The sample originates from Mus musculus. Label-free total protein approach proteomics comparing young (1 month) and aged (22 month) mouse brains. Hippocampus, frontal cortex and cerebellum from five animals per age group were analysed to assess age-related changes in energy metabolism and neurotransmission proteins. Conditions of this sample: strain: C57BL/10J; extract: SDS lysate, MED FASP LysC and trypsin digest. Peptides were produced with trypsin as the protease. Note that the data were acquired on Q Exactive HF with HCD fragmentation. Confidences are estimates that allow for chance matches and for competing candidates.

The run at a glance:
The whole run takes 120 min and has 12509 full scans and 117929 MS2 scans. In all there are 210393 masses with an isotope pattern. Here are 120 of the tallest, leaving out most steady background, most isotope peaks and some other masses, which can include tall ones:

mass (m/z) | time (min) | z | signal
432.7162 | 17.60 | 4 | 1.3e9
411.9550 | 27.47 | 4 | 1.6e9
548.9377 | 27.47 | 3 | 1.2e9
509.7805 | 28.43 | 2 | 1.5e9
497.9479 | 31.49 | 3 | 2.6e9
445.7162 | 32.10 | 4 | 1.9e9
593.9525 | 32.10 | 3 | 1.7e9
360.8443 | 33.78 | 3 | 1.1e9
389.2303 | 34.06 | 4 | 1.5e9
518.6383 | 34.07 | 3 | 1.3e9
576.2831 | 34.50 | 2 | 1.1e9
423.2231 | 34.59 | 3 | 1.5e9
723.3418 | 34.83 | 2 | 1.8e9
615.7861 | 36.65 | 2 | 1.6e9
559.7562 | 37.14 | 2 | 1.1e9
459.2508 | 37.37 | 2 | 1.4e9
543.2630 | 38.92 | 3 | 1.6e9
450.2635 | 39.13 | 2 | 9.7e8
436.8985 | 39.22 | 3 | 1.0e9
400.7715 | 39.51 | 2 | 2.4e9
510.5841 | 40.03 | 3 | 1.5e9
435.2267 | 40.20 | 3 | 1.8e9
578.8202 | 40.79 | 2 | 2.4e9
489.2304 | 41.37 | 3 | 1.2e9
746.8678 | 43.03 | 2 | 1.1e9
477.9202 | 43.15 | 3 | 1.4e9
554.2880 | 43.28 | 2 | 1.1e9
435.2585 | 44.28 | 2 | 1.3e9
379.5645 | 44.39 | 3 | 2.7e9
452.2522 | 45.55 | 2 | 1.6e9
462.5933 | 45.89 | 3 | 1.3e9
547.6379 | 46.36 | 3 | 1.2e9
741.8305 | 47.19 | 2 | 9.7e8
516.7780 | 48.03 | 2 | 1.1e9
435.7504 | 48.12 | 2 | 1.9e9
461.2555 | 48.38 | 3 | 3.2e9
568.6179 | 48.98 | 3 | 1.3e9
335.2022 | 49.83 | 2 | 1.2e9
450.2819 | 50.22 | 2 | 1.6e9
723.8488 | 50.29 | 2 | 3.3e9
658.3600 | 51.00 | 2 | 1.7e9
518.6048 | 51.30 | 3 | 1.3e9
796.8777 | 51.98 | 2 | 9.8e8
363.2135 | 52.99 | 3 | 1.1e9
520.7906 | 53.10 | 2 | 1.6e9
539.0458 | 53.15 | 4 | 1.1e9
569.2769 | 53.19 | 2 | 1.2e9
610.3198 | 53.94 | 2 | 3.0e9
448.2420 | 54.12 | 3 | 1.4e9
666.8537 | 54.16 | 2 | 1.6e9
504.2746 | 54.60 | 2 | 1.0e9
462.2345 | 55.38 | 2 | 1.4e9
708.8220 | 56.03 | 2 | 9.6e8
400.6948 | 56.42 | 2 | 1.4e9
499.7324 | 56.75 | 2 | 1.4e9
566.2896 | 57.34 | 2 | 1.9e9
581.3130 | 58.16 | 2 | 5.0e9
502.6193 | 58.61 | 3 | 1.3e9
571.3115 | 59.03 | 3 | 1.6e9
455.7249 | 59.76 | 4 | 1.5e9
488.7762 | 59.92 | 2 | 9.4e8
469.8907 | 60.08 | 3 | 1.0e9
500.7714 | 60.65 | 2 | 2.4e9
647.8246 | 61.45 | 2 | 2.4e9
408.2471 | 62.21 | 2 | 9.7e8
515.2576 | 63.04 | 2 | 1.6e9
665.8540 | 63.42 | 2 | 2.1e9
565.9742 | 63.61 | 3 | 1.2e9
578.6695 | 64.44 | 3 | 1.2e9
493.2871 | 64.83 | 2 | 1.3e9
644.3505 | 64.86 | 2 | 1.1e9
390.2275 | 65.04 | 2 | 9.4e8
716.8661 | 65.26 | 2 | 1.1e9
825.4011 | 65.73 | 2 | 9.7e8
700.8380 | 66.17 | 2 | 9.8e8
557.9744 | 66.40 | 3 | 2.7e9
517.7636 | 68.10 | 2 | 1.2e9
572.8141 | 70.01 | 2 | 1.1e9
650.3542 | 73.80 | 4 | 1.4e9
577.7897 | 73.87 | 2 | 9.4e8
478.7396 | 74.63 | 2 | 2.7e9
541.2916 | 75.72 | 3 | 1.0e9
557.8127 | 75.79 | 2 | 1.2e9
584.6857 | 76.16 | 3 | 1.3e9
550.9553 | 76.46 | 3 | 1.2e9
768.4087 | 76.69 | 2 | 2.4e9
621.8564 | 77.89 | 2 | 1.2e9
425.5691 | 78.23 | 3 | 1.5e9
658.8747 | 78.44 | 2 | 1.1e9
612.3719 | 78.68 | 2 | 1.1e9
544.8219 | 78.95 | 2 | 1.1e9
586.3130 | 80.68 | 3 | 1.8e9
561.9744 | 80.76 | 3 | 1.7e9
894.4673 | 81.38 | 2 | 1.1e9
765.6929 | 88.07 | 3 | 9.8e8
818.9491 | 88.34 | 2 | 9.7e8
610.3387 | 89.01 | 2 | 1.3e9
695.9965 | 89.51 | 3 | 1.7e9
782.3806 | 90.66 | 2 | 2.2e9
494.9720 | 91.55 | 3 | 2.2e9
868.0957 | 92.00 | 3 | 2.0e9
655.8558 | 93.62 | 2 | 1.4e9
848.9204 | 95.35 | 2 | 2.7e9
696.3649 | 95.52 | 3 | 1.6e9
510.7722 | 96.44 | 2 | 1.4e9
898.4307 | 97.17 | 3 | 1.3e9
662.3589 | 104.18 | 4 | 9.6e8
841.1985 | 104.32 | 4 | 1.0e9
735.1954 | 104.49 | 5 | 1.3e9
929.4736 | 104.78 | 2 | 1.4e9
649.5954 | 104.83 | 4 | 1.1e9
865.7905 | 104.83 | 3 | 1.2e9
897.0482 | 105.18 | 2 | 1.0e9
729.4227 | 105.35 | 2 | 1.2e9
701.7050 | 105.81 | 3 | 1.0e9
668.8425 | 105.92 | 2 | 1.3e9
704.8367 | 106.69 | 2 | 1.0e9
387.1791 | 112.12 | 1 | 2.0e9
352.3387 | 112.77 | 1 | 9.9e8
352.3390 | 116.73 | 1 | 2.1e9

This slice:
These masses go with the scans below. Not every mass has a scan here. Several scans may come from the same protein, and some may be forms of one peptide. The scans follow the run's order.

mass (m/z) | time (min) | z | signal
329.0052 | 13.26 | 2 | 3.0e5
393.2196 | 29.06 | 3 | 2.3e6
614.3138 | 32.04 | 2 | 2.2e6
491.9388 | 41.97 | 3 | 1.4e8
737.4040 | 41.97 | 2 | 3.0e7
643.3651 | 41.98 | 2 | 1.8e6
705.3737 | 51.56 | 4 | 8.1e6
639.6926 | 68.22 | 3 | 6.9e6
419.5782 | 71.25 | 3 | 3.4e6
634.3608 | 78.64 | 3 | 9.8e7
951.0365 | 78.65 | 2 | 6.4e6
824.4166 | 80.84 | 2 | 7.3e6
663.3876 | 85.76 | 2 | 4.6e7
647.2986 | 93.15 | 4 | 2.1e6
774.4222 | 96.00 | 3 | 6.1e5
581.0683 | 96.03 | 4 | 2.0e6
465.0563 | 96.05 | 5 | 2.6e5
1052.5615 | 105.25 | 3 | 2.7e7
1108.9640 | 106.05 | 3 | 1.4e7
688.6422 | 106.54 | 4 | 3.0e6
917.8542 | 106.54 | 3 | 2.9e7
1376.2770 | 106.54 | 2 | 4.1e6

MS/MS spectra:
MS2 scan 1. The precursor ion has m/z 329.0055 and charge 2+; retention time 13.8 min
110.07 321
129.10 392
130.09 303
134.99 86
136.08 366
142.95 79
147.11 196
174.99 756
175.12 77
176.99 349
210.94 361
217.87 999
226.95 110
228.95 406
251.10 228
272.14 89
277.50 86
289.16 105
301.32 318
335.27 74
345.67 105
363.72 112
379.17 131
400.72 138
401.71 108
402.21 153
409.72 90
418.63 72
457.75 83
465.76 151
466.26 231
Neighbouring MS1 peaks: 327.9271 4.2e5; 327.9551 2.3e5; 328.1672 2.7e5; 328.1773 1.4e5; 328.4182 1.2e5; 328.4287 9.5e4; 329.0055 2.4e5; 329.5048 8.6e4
Assignment: no confident match

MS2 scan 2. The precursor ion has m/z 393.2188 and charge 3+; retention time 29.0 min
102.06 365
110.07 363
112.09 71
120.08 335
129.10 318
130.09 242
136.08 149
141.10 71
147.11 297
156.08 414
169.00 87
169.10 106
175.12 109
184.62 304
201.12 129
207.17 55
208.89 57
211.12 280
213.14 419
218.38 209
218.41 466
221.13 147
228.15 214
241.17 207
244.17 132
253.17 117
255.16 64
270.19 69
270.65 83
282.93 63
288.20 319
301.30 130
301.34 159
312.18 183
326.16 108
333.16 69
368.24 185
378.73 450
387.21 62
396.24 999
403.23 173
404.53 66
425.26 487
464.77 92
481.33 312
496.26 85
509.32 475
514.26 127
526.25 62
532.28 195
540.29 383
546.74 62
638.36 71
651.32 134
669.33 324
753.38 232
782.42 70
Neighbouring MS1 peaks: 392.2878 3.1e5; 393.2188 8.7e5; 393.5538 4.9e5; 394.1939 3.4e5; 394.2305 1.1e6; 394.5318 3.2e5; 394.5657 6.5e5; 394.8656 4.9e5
Assignment: ARPALEDLRH
Probability: 99%
Competing matches: none in contention
Matched peaks: immonium E at 102.06, immonium H at 110.07, immonium R-NH3 at 112.09, internal PA-CO at 141.10, y1 at 156.08, internal PA at 169.10, b2-NH3 at 211.12, y3 2+ at 213.14, b2 at 228.15, b5 2+ at 255.16, internal LR at 270.19, y4 2+ at 270.65, y2 at 312.18, y5-H2O 2+ at 326.16, a4 at 368.24, p-H2O 3+ at 387.21, b4 at 396.24, y3 at 425.26, a5 at 481.33, b5 at 509.32, internal EDLR at 514.26, internal PALED at 526.25, y4 at 540.29, b6 at 638.36, y5-H2O at 651.32, y5 at 669.33, b7 at 753.38, y6 at 782.42

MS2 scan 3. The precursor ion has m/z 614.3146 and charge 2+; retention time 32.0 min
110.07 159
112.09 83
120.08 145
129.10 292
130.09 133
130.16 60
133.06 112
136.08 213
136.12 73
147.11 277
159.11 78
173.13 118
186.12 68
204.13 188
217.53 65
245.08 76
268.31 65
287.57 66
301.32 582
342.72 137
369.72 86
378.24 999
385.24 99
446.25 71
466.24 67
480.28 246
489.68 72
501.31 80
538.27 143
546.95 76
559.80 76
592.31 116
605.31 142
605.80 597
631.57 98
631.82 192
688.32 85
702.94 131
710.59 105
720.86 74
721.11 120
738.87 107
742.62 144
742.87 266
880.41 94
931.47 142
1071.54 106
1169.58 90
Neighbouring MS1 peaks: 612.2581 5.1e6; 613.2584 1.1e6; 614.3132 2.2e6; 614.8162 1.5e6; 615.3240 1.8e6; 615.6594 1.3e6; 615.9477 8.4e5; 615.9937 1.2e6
Assignment: no peptide assigned

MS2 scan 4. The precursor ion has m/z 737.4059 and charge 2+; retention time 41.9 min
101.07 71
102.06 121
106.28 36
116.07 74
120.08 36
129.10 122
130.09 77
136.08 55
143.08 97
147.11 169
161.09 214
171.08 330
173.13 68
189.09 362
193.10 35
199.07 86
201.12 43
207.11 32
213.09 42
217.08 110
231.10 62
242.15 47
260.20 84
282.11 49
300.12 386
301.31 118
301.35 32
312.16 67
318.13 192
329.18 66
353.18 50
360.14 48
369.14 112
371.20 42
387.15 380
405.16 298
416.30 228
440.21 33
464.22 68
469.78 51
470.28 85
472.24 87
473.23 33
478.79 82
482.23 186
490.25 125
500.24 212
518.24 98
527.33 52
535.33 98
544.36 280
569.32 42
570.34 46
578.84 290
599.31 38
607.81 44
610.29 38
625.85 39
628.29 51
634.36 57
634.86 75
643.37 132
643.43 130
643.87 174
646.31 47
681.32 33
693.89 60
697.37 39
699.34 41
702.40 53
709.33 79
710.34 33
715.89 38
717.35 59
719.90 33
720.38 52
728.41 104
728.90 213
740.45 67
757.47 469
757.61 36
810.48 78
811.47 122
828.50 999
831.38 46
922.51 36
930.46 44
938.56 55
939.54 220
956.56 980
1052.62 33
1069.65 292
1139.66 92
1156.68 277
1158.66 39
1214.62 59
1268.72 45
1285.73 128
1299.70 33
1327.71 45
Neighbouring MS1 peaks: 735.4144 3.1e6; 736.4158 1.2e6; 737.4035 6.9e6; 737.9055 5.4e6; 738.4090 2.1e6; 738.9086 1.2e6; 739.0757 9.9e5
Assignment: STESLQANVQRLK
Probability: 99%
Competing matches: none in contention
Matched peaks: immonium Q at 101.07, immonium E at 102.06, y1-H2O at 129.10, y1-NH3 at 130.09, y1 at 147.11, a2 at 161.09, b2-H2O at 171.08, internal SL-CO at 173.13, b2 at 189.09, internal ES-H2O at 199.07, internal SL at 201.12, internal TE-H2O at 213.09, internal ES at 217.08, internal TE at 231.10, internal LQ at 242.15, y2 at 260.20, b3-H2O at 300.12, b3 at 318.13, internal SLQ at 329.18, b4-H2O at 387.15, b4 at 405.16, y3 at 416.30, y8-NH3 2+ at 470.28, y8 2+ at 478.79, a5 at 490.25, b5-H2O at 500.24, b5 at 518.24, y4-NH3 at 527.33, y9 2+ at 535.33, y4 at 544.36, y10-NH3 2+ at 570.34, y10 2+ at 578.84, b11 2+ at 607.81, b6-H2O at 628.29, y11-H2O 2+ at 634.36, y11-H2O 2+ iso1 at 634.86, y11 2+ at 643.37, y5 at 643.43, y11 2+ iso1 at 643.87, b6 at 646.31, y12 2+ at 693.89, b7-H2O at 699.34, b7 at 717.35, p-H2O 2+ at 728.41, p-NH3 2+ at 728.90, y6-NH3 at 740.45, y6 at 757.47, y7-NH3 at 811.47, y7 at 828.50, b8 at 831.38, b9 at 930.46, y8-NH3 at 939.54, y8 at 956.56, y9-NH3 at 1052.62, y9 at 1069.65, y10-NH3 at 1139.66, y10 at 1156.68, b11 at 1214.62, y11 at 1285.73, a12 at 1299.70, b12 at 1327.71

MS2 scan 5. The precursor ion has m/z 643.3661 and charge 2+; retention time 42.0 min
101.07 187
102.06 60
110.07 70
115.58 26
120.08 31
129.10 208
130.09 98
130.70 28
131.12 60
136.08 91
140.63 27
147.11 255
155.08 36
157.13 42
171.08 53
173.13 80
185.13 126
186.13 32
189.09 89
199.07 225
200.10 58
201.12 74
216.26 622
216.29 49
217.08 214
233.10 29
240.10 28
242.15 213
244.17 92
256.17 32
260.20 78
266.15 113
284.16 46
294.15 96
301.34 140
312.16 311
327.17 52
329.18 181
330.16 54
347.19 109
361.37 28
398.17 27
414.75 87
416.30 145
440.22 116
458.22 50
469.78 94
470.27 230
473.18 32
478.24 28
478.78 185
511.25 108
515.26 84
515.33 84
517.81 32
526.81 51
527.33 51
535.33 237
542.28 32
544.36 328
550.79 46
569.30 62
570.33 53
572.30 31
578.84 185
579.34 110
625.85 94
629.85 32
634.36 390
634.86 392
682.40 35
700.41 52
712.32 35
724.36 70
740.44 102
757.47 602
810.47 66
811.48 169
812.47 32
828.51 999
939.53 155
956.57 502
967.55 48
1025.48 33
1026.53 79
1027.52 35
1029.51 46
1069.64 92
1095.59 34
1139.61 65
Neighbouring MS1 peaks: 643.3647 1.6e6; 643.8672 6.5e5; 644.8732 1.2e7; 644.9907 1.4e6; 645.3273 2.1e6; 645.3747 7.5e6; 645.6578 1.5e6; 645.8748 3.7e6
Against scan 4, this peptide measures about 188.08 Da lighter. The two peak together, so the shorter may have broken off the longer in the ion source. The peaks in common include scan 4's y4, y6, y7, y8, y8 2+, y9, y9 2+ and y10 2+. Moved by the same mass: scan 4's b4 to 217.08 (b2 here), b5 to 330.16 (b3 here), b6 to 458.22 (b4 here), b11 to 1026.53 (b9 here), b12 to 1139.61 (b10 here).
Assignment: ESLQANVQRLK
Probability: 99%
Competing matches: none in contention
Matched peaks: immonium Q at 101.07, a1 at 102.06, y1-H2O at 129.10, y1-NH3 at 130.09, y1 at 147.11, internal SL-CO at 173.13, a2 at 189.09, b2-H2O at 199.07, internal QA at 200.10, internal SL at 201.12, b2 at 217.08, internal LQ at 242.15, y2 at 260.20, b3-H2O at 312.16, internal SLQ at 329.18, b3 at 330.16, y7 2+ at 414.75, y3 at 416.30, b4-H2O at 440.22, b4 at 458.22, y8-NH3 2+ at 470.27, y8 2+ at 478.78, b5-H2O at 511.25, y9-NH3 2+ at 526.81, y4-NH3 at 527.33, y9 2+ at 535.33, y4 at 544.36, y10-NH3 2+ at 570.33, y10 2+ at 578.84, p-H2O 2+ at 634.36, p-NH3 2+ at 634.86, b7-H2O at 724.36, y6-NH3 at 740.44, y6 at 757.47, y7-NH3 at 811.48, y7 at 828.51, y8-NH3 at 939.53, y8 at 956.57, b9 at 1026.53, y9 at 1069.64, b10 at 1139.61

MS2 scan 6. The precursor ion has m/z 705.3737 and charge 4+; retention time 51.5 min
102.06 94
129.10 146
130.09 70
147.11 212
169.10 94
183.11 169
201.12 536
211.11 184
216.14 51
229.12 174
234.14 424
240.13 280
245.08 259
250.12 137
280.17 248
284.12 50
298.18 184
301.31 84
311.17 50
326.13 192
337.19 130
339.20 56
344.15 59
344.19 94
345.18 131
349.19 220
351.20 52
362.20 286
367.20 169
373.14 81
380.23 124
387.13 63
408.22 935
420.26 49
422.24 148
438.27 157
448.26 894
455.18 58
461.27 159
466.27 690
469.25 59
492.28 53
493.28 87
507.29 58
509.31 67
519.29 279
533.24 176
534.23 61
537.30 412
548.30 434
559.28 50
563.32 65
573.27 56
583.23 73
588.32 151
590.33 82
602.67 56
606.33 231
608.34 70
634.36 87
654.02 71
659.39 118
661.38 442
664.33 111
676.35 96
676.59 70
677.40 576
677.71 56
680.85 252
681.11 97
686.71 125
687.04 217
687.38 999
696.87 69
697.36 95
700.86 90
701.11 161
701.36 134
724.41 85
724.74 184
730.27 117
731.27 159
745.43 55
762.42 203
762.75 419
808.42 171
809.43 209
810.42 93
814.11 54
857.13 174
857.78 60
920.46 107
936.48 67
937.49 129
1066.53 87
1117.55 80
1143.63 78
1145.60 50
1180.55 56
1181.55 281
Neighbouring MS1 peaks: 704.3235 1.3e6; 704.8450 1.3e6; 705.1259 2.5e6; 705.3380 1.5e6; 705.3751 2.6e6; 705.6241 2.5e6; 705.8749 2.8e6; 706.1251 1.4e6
Assignment: no peptide assigned
Seems to contain ions of: EVDEQM(+15.99)LSVQSK, charge 2, m/z 704.83; its peaks: y1 at 147.11, b2 at 229.12, y2 at 234.14, b3 at 344.15, y3 at 362.20, y4 at 461.27, y5 at 548.30, y7 at 808.42, y8 at 936.48, y10 at 1180.55

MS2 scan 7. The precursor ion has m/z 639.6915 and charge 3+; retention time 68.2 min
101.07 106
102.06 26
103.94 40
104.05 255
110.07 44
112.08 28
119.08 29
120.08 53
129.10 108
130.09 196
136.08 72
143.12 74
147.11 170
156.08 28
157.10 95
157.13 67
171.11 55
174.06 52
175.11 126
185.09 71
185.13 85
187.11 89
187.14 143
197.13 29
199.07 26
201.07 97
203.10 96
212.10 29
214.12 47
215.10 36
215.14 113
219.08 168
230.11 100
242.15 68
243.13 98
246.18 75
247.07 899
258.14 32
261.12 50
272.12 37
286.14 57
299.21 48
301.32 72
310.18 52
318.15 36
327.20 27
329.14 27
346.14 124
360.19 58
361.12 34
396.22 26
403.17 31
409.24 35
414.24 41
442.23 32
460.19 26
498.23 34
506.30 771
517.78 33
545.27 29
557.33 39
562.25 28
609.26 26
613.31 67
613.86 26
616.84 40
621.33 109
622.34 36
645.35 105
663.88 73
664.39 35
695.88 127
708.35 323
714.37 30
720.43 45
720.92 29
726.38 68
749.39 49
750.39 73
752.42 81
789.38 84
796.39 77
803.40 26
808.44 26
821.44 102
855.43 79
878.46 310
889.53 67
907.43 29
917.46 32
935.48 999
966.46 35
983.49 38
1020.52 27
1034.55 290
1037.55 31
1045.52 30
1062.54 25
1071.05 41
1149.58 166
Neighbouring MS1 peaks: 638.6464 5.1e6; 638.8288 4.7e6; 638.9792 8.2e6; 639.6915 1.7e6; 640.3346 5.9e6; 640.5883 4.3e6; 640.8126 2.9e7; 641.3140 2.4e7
Assignment: LATQLTGPVM(+15.99)PIRNVYK
Probability: 90%
Competing matches: none in contention
Matched peaks: immonium Q at 101.07, immonium M at 104.05, y1-H2O at 129.10, y1-NH3 at 130.09, immonium Y at 136.08, y1 at 147.11, a2 at 157.13, b2 at 185.13, y2 at 310.18, b4-H2O at 396.22, y3 at 409.24, b4 at 414.24, y10 2+ at 616.84, y11 2+ at 645.35, y12-CH4SO 2+ at 663.88, y12 2+ at 695.88, y13 2+ at 752.42, y7 at 889.53

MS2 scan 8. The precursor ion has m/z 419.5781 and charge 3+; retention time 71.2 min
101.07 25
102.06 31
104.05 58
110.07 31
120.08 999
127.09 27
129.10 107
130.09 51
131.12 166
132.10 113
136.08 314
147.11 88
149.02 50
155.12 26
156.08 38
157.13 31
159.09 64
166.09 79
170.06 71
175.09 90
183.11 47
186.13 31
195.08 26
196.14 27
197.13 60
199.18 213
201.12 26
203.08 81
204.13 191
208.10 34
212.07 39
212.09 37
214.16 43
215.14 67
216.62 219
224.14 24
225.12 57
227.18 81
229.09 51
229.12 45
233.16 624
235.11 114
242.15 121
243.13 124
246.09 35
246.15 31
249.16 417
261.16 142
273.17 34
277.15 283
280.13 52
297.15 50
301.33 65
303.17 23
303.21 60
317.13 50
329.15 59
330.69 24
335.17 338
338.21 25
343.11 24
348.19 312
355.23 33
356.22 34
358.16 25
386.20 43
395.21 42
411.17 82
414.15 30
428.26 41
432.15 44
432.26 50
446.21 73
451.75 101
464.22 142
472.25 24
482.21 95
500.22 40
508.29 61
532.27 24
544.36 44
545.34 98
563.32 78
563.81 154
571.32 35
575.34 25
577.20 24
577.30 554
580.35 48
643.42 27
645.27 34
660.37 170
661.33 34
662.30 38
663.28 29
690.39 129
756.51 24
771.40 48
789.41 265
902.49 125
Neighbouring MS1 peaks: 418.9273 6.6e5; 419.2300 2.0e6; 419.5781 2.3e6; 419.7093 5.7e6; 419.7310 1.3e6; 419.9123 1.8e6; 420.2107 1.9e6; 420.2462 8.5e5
Assignment: LQLLEDLERK
Probability: 99%
Competing matches: none in contention
Matched peaks: immonium Q at 101.07, immonium E at 102.06, y1-H2O at 129.10, y1-NH3 at 130.09, y1 at 147.11, a2 at 214.16, b2-H2O at 224.14, b2-NH3 at 225.12, b2 at 242.15, y4 2+ at 273.17, y2 at 303.21, y5 2+ at 330.69, b3-NH3 at 338.21, b3 at 355.23, y6-H2O 2+ at 386.20, y6 2+ at 395.21, y3 at 432.26, y7 2+ at 451.75, y8 2+ at 508.29, y4 at 545.34, y9-H2O 2+ at 563.32, y9-NH3 2+ at 563.81, y5 at 660.37, y6-H2O at 771.40, y6 at 789.41, y7 at 902.49

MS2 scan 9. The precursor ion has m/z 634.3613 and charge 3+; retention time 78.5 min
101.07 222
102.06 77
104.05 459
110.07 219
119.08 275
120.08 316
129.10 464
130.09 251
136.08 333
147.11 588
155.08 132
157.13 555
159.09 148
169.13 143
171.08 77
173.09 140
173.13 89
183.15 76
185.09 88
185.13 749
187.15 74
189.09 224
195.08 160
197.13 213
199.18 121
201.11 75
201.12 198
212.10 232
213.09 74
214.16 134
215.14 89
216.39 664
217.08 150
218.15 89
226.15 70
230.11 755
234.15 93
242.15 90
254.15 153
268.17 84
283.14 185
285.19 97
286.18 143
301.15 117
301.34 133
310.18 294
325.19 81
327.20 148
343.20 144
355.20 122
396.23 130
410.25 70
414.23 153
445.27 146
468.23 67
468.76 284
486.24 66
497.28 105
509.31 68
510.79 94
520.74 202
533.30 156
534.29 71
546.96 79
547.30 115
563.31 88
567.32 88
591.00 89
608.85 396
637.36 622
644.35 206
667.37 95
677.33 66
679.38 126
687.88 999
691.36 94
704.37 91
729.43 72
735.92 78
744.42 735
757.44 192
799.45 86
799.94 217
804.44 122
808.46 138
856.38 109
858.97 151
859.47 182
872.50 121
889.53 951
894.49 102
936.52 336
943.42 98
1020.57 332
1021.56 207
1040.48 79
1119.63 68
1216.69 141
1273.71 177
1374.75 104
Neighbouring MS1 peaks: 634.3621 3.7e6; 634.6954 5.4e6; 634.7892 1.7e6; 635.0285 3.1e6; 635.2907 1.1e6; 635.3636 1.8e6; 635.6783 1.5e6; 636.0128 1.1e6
Against scan 7, this peptide measures about 15.99 Da lighter. The peaks in common include scan 7's b2, b4, y1, y2 and y7. Moved by the same mass, divided by the ion's charge: that scan's y10 2+ to 608.85, y11 2+ to 637.36, y12 2+ to 687.88, y13 2+ to 744.42.
Assignment: LATQLTGPVMPIRNVYK
Probability: 99%
Competing matches: none in contention
Matched peaks: immonium Q at 101.07, immonium M at 104.05, y1-H2O at 129.10, y1-NH3 at 130.09, immonium Y at 136.08, y1 at 147.11, internal GP at 155.08, a2 at 157.13, internal PV-CO at 169.13, internal AT at 173.09, b2 at 185.13, internal LT-CO at 187.15, internal PV at 197.13, internal TQ-H2O at 212.10, internal QL-CO at 214.16, internal LT at 215.14, internal TQ at 230.11, internal QL at 242.15, internal GPV at 254.15, b3-H2O at 268.17, internal ATQ-H2O at 283.14, b3 at 286.18, internal ATQ at 301.15, y2 at 310.18, internal TQL-H2O at 325.19, internal TQL at 343.20, internal TGPV at 355.20, b4-H2O at 396.23, b4 at 414.23, y7 2+ at 445.27, b5-H2O at 509.31, y8 2+ at 510.79, y10 2+ at 608.85, y11 2+ at 637.36, b7-H2O at 667.37, y5 at 679.38, y12 2+ at 687.88, y13-NH3 2+ at 735.92, y13 2+ at 744.42, y14-H2O 2+ at 799.45, y14-NH3 2+ at 799.94, y14 2+ at 808.46, y15 2+ at 858.97, y15 2+ iso1 at 859.47, y7-NH3 at 872.50, y7 at 889.53, y16 2+ at 894.49, y8 at 1020.57, y9 at 1119.63, y10 at 1216.69, y11 at 1273.71, y12 at 1374.75

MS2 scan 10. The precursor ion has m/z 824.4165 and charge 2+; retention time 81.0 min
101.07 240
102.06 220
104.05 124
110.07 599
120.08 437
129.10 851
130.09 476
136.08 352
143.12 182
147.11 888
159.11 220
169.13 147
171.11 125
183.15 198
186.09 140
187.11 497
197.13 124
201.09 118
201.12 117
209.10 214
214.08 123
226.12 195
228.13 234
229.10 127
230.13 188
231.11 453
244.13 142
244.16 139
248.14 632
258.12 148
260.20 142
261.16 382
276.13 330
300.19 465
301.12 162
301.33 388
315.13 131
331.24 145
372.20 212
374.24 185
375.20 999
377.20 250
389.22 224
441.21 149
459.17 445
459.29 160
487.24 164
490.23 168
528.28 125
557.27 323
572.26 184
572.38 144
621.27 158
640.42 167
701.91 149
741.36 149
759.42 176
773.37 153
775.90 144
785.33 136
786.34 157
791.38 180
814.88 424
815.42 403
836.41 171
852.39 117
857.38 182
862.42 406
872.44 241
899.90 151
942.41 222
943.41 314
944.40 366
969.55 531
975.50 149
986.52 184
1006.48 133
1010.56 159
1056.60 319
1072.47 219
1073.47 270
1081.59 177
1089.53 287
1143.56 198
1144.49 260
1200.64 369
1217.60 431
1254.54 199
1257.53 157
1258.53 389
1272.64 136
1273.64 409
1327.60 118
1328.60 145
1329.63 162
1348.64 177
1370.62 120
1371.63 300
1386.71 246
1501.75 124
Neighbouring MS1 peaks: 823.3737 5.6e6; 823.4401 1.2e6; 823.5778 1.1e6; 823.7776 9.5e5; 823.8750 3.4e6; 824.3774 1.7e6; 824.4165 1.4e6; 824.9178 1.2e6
Assignment: SVLMGANIASEVAEEK
Probability: 99%
Competing matches: none in contention
Matched peaks: immonium E at 102.06, immonium M at 104.05, y1-H2O at 129.10, y1-NH3 at 130.09, y1 at 147.11, a2 at 159.11, b2 at 187.11, b3 at 300.19, y7-H2O at 773.37, y7 at 791.38, p-H2O 2+ at 815.42, y8 at 862.42, y9 at 975.50, y10 at 1089.53, y11-NH3 at 1143.56, y12 at 1217.60, y13 at 1348.64

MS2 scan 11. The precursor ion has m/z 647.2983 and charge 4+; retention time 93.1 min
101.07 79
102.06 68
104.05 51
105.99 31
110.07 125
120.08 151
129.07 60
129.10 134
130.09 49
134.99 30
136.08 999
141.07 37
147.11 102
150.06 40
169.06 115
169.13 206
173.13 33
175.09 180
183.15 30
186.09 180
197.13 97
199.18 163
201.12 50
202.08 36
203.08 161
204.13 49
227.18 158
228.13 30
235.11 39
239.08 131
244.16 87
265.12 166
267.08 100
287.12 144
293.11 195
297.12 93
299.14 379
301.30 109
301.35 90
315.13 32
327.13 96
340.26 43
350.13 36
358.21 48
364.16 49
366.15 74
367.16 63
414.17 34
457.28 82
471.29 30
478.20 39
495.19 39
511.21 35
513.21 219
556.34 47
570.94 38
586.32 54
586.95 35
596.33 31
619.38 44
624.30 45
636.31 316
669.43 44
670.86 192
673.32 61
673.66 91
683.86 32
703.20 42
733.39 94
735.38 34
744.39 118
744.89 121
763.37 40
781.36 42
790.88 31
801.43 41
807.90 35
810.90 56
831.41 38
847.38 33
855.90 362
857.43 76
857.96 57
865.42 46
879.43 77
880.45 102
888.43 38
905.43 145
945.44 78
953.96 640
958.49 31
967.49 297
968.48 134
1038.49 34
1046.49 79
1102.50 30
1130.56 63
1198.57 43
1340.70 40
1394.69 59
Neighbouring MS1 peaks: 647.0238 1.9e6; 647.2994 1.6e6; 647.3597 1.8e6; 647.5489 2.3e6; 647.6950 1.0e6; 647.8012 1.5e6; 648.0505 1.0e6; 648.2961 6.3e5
Assignment: VCYEGQPVGEFIRCLQNHPEHM
Probability: 90%
Competing matches: none in contention
Matched peaks: immonium Q at 101.07, immonium E at 102.06, immonium M at 104.05, immonium H at 110.07, immonium F at 120.08, immonium Y at 136.08, y1 at 150.06, a2 at 175.09, b2 at 203.08, y2 at 287.12, internal EGQ-H2O at 297.12, internal EGQ at 315.13, internal YEG at 350.13, internal HPE at 364.16, b3 at 366.15, internal YEGQ at 478.20, b4 at 495.19, y4 at 513.21, y14 3+ at 570.94, y16 3+ at 636.31, y14-NH3 2+ at 847.38, y14 2+ at 855.90, y15 2+ at 905.43, y16-NH3 2+ at 945.44, y16 2+ at 953.96, y18 2+ at 1046.49, y19-NH3 2+ at 1102.50
Likely co-fragmented peptide: YYSFFDLNPK, charge 2, m/z 647.31; its peaks: y1 at 147.11, y2 at 244.16, b2 at 327.13, y3 at 358.21, b3 at 414.17, y4 at 471.29, y5 at 586.32, y6 at 733.39, y8 at 967.49, y9 at 1130.56

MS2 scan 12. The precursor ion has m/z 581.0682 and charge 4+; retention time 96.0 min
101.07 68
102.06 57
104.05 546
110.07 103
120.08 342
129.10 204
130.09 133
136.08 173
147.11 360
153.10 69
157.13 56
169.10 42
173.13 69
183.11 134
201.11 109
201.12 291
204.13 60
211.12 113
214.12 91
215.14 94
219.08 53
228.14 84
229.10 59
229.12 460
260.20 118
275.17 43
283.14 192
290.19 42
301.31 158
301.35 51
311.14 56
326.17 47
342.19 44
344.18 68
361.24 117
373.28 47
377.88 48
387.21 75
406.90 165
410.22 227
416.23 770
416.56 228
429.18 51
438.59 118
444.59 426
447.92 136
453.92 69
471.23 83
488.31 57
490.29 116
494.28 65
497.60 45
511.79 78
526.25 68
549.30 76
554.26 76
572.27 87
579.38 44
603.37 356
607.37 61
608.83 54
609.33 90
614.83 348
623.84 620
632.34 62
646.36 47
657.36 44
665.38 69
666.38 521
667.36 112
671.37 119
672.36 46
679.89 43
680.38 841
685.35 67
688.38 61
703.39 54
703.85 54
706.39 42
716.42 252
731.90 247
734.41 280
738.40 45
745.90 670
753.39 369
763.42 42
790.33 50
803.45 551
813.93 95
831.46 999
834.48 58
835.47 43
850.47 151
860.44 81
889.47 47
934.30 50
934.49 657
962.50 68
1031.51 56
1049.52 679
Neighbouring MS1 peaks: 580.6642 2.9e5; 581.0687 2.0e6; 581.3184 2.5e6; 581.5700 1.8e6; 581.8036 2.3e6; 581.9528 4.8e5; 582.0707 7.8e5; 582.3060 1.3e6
Assignment: ARPALEDLRHSLMPMLETLK
Probability: 99%
Competing matches: none in contention
Matched peaks: immonium E at 102.06, immonium M at 104.05, immonium H at 110.07, y1-H2O at 129.10, y1-NH3 at 130.09, y1 at 147.11, internal PA at 169.10, internal SL-CO at 173.13, internal SL-H2O at 183.11, internal MP-CO at 201.11, internal SL at 201.12, b2-NH3 at 211.12, internal TL at 215.14, b2 at 228.14, internal MP at 229.10, internal DL at 229.12, y2 at 260.20, internal LET-H2O at 326.17, internal LMP at 342.19, internal LET at 344.18, y3 at 361.24, b10 3+ at 387.21, y7 2+ at 416.23, b12 3+ at 453.92, internal PMLE at 471.23, y4 at 490.29, internal LRHS at 494.28, b13 3+ at 497.60, b9 2+ at 511.79, internal PALED at 526.25, internal PMLET at 572.27, y5 at 603.37, b11-H2O 2+ at 614.83, b11 2+ at 623.84, b12-H2O 2+ at 671.37, b12 2+ at 680.38, y6 at 734.41, b13 2+ at 745.90, b7 at 753.39, y7 at 831.46, y8 at 962.50

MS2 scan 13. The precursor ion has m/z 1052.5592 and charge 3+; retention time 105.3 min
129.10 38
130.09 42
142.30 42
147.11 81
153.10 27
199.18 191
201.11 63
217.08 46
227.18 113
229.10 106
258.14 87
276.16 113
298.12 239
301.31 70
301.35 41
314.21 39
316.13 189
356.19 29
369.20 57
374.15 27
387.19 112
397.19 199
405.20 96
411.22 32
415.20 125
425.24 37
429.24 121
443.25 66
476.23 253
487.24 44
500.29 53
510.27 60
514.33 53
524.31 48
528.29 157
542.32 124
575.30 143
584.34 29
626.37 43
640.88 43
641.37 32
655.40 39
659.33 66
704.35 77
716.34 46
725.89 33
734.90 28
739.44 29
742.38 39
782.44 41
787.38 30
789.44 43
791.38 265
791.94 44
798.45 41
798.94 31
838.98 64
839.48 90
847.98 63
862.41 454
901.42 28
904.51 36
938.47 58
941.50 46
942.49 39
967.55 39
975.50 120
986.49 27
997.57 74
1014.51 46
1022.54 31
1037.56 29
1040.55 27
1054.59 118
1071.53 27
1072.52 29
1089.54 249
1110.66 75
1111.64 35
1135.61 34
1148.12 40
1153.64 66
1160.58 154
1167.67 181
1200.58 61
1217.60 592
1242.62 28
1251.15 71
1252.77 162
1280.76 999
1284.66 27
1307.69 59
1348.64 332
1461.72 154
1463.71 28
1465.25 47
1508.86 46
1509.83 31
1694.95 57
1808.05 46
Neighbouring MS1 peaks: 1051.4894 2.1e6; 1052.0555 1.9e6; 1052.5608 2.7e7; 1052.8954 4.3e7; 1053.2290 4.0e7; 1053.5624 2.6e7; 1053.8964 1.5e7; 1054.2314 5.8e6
Compared with scan 10, the neutral mass is about 1507.84 Da heavier. The peaks in common include that scan's y1, y7, y8, y9, y10, y12 and y13. Moved by the same mass: scan 10's b2 to 1694.95 (b16 here), b3 to 1808.05 (b17 here).
Assignment: LISEVIGERLGIPMSVLMGANIASEVAEEK
Probability: 99%
Competing matches: none in contention
Matched peaks: y1-H2O at 129.10, y1-NH3 at 130.09, y1 at 147.11, a2 at 199.18, internal PM-CO at 201.11, internal SE at 217.08, b2 at 227.18, internal PM at 229.10, y2-H2O at 258.14, y2 at 276.16, b3 at 314.21, internal GANI at 356.19, internal MGAN at 374.15, y3-H2O at 387.19, y3 at 405.20, internal PMSV at 415.20, b4-H2O at 425.24, internal ISEV at 429.24, b4 at 443.25, y4 at 476.23, a5 at 514.33, b5-H2O at 524.31, internal PMSVL at 528.29, b5 at 542.32, y5 at 575.30, b11 2+ at 584.34, b12 2+ at 640.88, b6 at 655.40, internal PMSVLM at 659.33, y6 at 704.35, b15-H2O 2+ at 789.44, y7 at 791.38, b15 2+ at 798.45, b16-H2O 2+ at 838.98, b16-NH3 2+ at 839.48, b16 2+ at 847.98, y8 at 862.41, b17 2+ at 904.51, y18 2+ at 938.47, y9 at 975.50, y19-NH3 2+ at 986.49, b9 at 997.57, y20-H2O 2+ at 1014.51, y10-H2O at 1071.53, y10-NH3 at 1072.52, y10 at 1089.54, b10 at 1110.66, y11 at 1160.58, b11 at 1167.67, y12-NH3 at 1200.58, y12 at 1217.60, y24-NH3 2+ at 1242.62, y24 2+ at 1251.15, a12 at 1252.77, b12 at 1280.76, y25 2+ at 1307.69, y13 at 1348.64, y14 at 1461.72, y28 2+ at 1465.25, b14 at 1508.86, b16 at 1694.95, b17 at 1808.05

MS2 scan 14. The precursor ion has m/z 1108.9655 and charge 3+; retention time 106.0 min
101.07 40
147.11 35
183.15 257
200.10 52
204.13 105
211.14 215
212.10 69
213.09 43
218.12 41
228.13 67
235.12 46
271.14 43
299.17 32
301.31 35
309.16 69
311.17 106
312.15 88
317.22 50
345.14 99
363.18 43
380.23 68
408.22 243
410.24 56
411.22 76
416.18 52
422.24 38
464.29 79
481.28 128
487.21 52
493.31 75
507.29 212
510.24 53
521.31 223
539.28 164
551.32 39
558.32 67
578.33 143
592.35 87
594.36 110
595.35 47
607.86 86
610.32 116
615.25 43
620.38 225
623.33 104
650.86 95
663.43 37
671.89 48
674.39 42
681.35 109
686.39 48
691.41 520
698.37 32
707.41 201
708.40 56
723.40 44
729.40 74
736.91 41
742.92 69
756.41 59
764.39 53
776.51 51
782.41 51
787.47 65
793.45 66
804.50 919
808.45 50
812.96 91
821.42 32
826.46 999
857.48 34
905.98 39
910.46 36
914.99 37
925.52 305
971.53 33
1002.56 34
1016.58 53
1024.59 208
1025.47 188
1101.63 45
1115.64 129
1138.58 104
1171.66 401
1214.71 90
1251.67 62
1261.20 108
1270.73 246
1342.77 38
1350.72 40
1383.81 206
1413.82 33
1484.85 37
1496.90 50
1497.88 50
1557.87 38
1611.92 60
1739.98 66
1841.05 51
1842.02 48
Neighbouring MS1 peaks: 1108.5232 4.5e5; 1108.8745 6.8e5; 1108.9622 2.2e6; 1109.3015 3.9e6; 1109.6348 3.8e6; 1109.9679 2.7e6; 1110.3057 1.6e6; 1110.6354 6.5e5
Assignment: PLPNVVAIPDVVQAATGADILVFVVPHQFIGK
Probability: 45%
Competing matches: LPPNVVAIPDVVQAATGADILVFVVPHQFIGK, 30%
The peaks leave doubt about the order of one residue pair.
Matched peaks for the first candidate: immonium Q at 101.07, y1 at 147.11, a2 at 183.15, internal QA at 200.10, y2 at 204.13, b2 at 211.14, internal PN at 212.10, internal PD at 213.09, internal VQ at 228.13, internal PH at 235.12, internal QAA at 271.14, internal VQA at 299.17, internal PNV at 311.17, internal PDV at 312.15, y3 at 317.22, internal TGAD at 345.14, internal PHQ at 363.18, internal PNVV at 410.24, internal PDVV at 411.22, b4 at 422.24, internal PNVVA at 481.28, a5 at 493.31, internal PHQF at 510.24, b5 at 521.31, internal PDVVQ at 539.28, y5 at 592.35, internal PNVVAI at 594.36, internal PDVVQA at 610.32, b6 at 620.38, internal PHQFI at 623.33, b7-NH3 at 674.39, b7 at 691.41, y6 at 729.40, b8-NH3 at 787.47, b8 at 804.50, y7 at 826.46, y8 at 925.52, b10 at 1016.58, y9 at 1024.59, b11 at 1115.64, y10 at 1171.66, b12 at 1214.71, y24 2+ at 1261.20, y11 at 1270.73, b13 at 1342.77, y12 at 1383.81, b14 at 1413.82, b15 at 1484.85, y13 at 1496.90, y30 2+ at 1557.87, y14 at 1611.92, y16 at 1739.98

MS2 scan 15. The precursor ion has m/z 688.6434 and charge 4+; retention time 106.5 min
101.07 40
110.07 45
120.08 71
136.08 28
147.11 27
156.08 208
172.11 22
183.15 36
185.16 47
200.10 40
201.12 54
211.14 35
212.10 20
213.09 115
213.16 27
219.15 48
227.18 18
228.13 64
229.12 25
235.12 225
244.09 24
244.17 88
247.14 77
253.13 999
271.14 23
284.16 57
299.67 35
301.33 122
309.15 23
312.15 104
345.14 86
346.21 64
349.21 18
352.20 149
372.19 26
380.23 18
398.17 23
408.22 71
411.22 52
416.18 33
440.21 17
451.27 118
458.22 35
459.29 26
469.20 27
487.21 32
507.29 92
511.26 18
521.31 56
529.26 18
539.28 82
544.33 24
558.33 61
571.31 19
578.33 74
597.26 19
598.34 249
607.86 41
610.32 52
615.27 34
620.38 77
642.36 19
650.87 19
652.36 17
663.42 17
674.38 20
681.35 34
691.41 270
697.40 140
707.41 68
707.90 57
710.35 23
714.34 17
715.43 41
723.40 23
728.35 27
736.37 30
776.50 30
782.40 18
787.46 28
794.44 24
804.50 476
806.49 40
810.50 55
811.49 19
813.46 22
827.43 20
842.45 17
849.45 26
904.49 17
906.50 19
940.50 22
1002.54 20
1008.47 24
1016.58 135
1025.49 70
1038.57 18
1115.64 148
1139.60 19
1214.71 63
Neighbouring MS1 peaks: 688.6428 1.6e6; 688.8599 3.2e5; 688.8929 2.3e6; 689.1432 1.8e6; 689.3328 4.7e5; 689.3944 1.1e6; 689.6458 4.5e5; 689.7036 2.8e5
Assignment: LPPNVVAIPDVVQAATGADILVFVVPH
Probability: 99%
Competing matches: none in contention
Matched peaks: immonium Q at 101.07, immonium H at 110.07, immonium F at 120.08, y1 at 156.08, internal QA-CO at 172.11, a2 at 183.15, internal LV-CO at 185.16, internal QA at 200.10, internal DI-CO at 201.12, b2 at 211.14, internal PN at 212.10, internal PD at 213.09, internal LV at 213.16, internal VF-CO at 219.15, internal IL at 227.18, internal VQ at 228.13, internal DI at 229.12, y2-H2O at 235.12, internal GAD at 244.09, internal VF at 247.14, y2 at 253.13, internal QAA at 271.14, y5 2+ at 299.67, internal PPN at 309.15, internal PDV at 312.15, internal TGAD at 345.14, internal VFV at 346.21, y6 2+ at 349.21, y3 at 352.20, internal QAAT at 372.19, internal PPNV at 408.22, internal PDVV at 411.22, y4 at 451.27, internal LVFV at 459.29, internal PPNVV at 507.29, b5 at 521.31, internal PDVVQ at 539.28, internal PPNVVA at 578.33, y5 at 598.34, internal PDVVQA at 610.32, b6 at 620.38, a7 at 663.42, b7-NH3 at 674.38, b7 at 691.41, y6 at 697.40, a8 at 776.50, b8 at 804.50, b10 at 1016.58, b11 at 1115.64, b12 at 1214.71

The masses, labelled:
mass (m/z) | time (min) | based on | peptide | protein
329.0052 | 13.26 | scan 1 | unknown | -
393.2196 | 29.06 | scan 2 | ARPALEDLRH | Apoa1
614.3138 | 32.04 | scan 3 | unknown | -
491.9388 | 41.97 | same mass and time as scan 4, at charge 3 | STESLQANVQRLK | Rpl13
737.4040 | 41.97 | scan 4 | STESLQANVQRLK | Rpl13
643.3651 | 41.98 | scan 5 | ESLQANVQRLK | Rpl13
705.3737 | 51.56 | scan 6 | unknown | -
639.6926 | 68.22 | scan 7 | LATQLTGPVM(+15.99)PIRNVYK | Rpl13
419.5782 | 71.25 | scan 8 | LQLLEDLERK | Lamb1
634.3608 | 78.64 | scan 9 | LATQLTGPVMPIRNVYK | Rpl13
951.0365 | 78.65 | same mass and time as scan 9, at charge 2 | LATQLTGPVMPIRNVYK | Rpl13
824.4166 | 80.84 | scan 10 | SVLMGANIASEVAEEK | Gpd1
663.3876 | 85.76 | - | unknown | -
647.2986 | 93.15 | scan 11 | VCYEGQPVGEFIRCLQNHPEHM | Gpd1
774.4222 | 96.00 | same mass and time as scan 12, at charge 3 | ARPALEDLRHSLMPMLETLK | Apoa1
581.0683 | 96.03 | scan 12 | ARPALEDLRHSLMPMLETLK | Apoa1
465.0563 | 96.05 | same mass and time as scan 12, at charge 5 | ARPALEDLRHSLMPMLETLK | Apoa1
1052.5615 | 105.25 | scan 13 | LISEVIGERLGIPMSVLMGANIASEVAEEK | Gpd1
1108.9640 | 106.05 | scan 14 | PLPNVVAIPDVVQAATGADILVFVVPHQFIGK (only a guess) | -
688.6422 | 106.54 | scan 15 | LPPNVVAIPDVVQAATGADILVFVVPH | Gpd1
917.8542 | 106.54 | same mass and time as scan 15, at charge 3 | LPPNVVAIPDVVQAATGADILVFVVPH | Gpd1
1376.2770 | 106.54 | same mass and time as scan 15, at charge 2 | LPPNVVAIPDVVQAATGADILVFVVPH | Gpd1

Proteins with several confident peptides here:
- Scans 2 and 12: 2 peptides of Apolipoprotein A-I (Apoa1, Q00623). These scans cover residues 228-247 of its 264 residues.
- Scans 4, 5, 7 and 9: 3 peptides of Large ribosomal subunit protein eL13 (Rpl13, P47963). These scans cover residues 106-118 and 146-162 of its 211 residues.
- Scans 10, 11, 13 and 15: 4 peptides of Glycerol-3-phosphate dehydrogenase [NAD(+)], cytoplasmic (Gpd1, P13707). These scans cover residues 69-95, 131-160 and 328-349 of its 349 residues.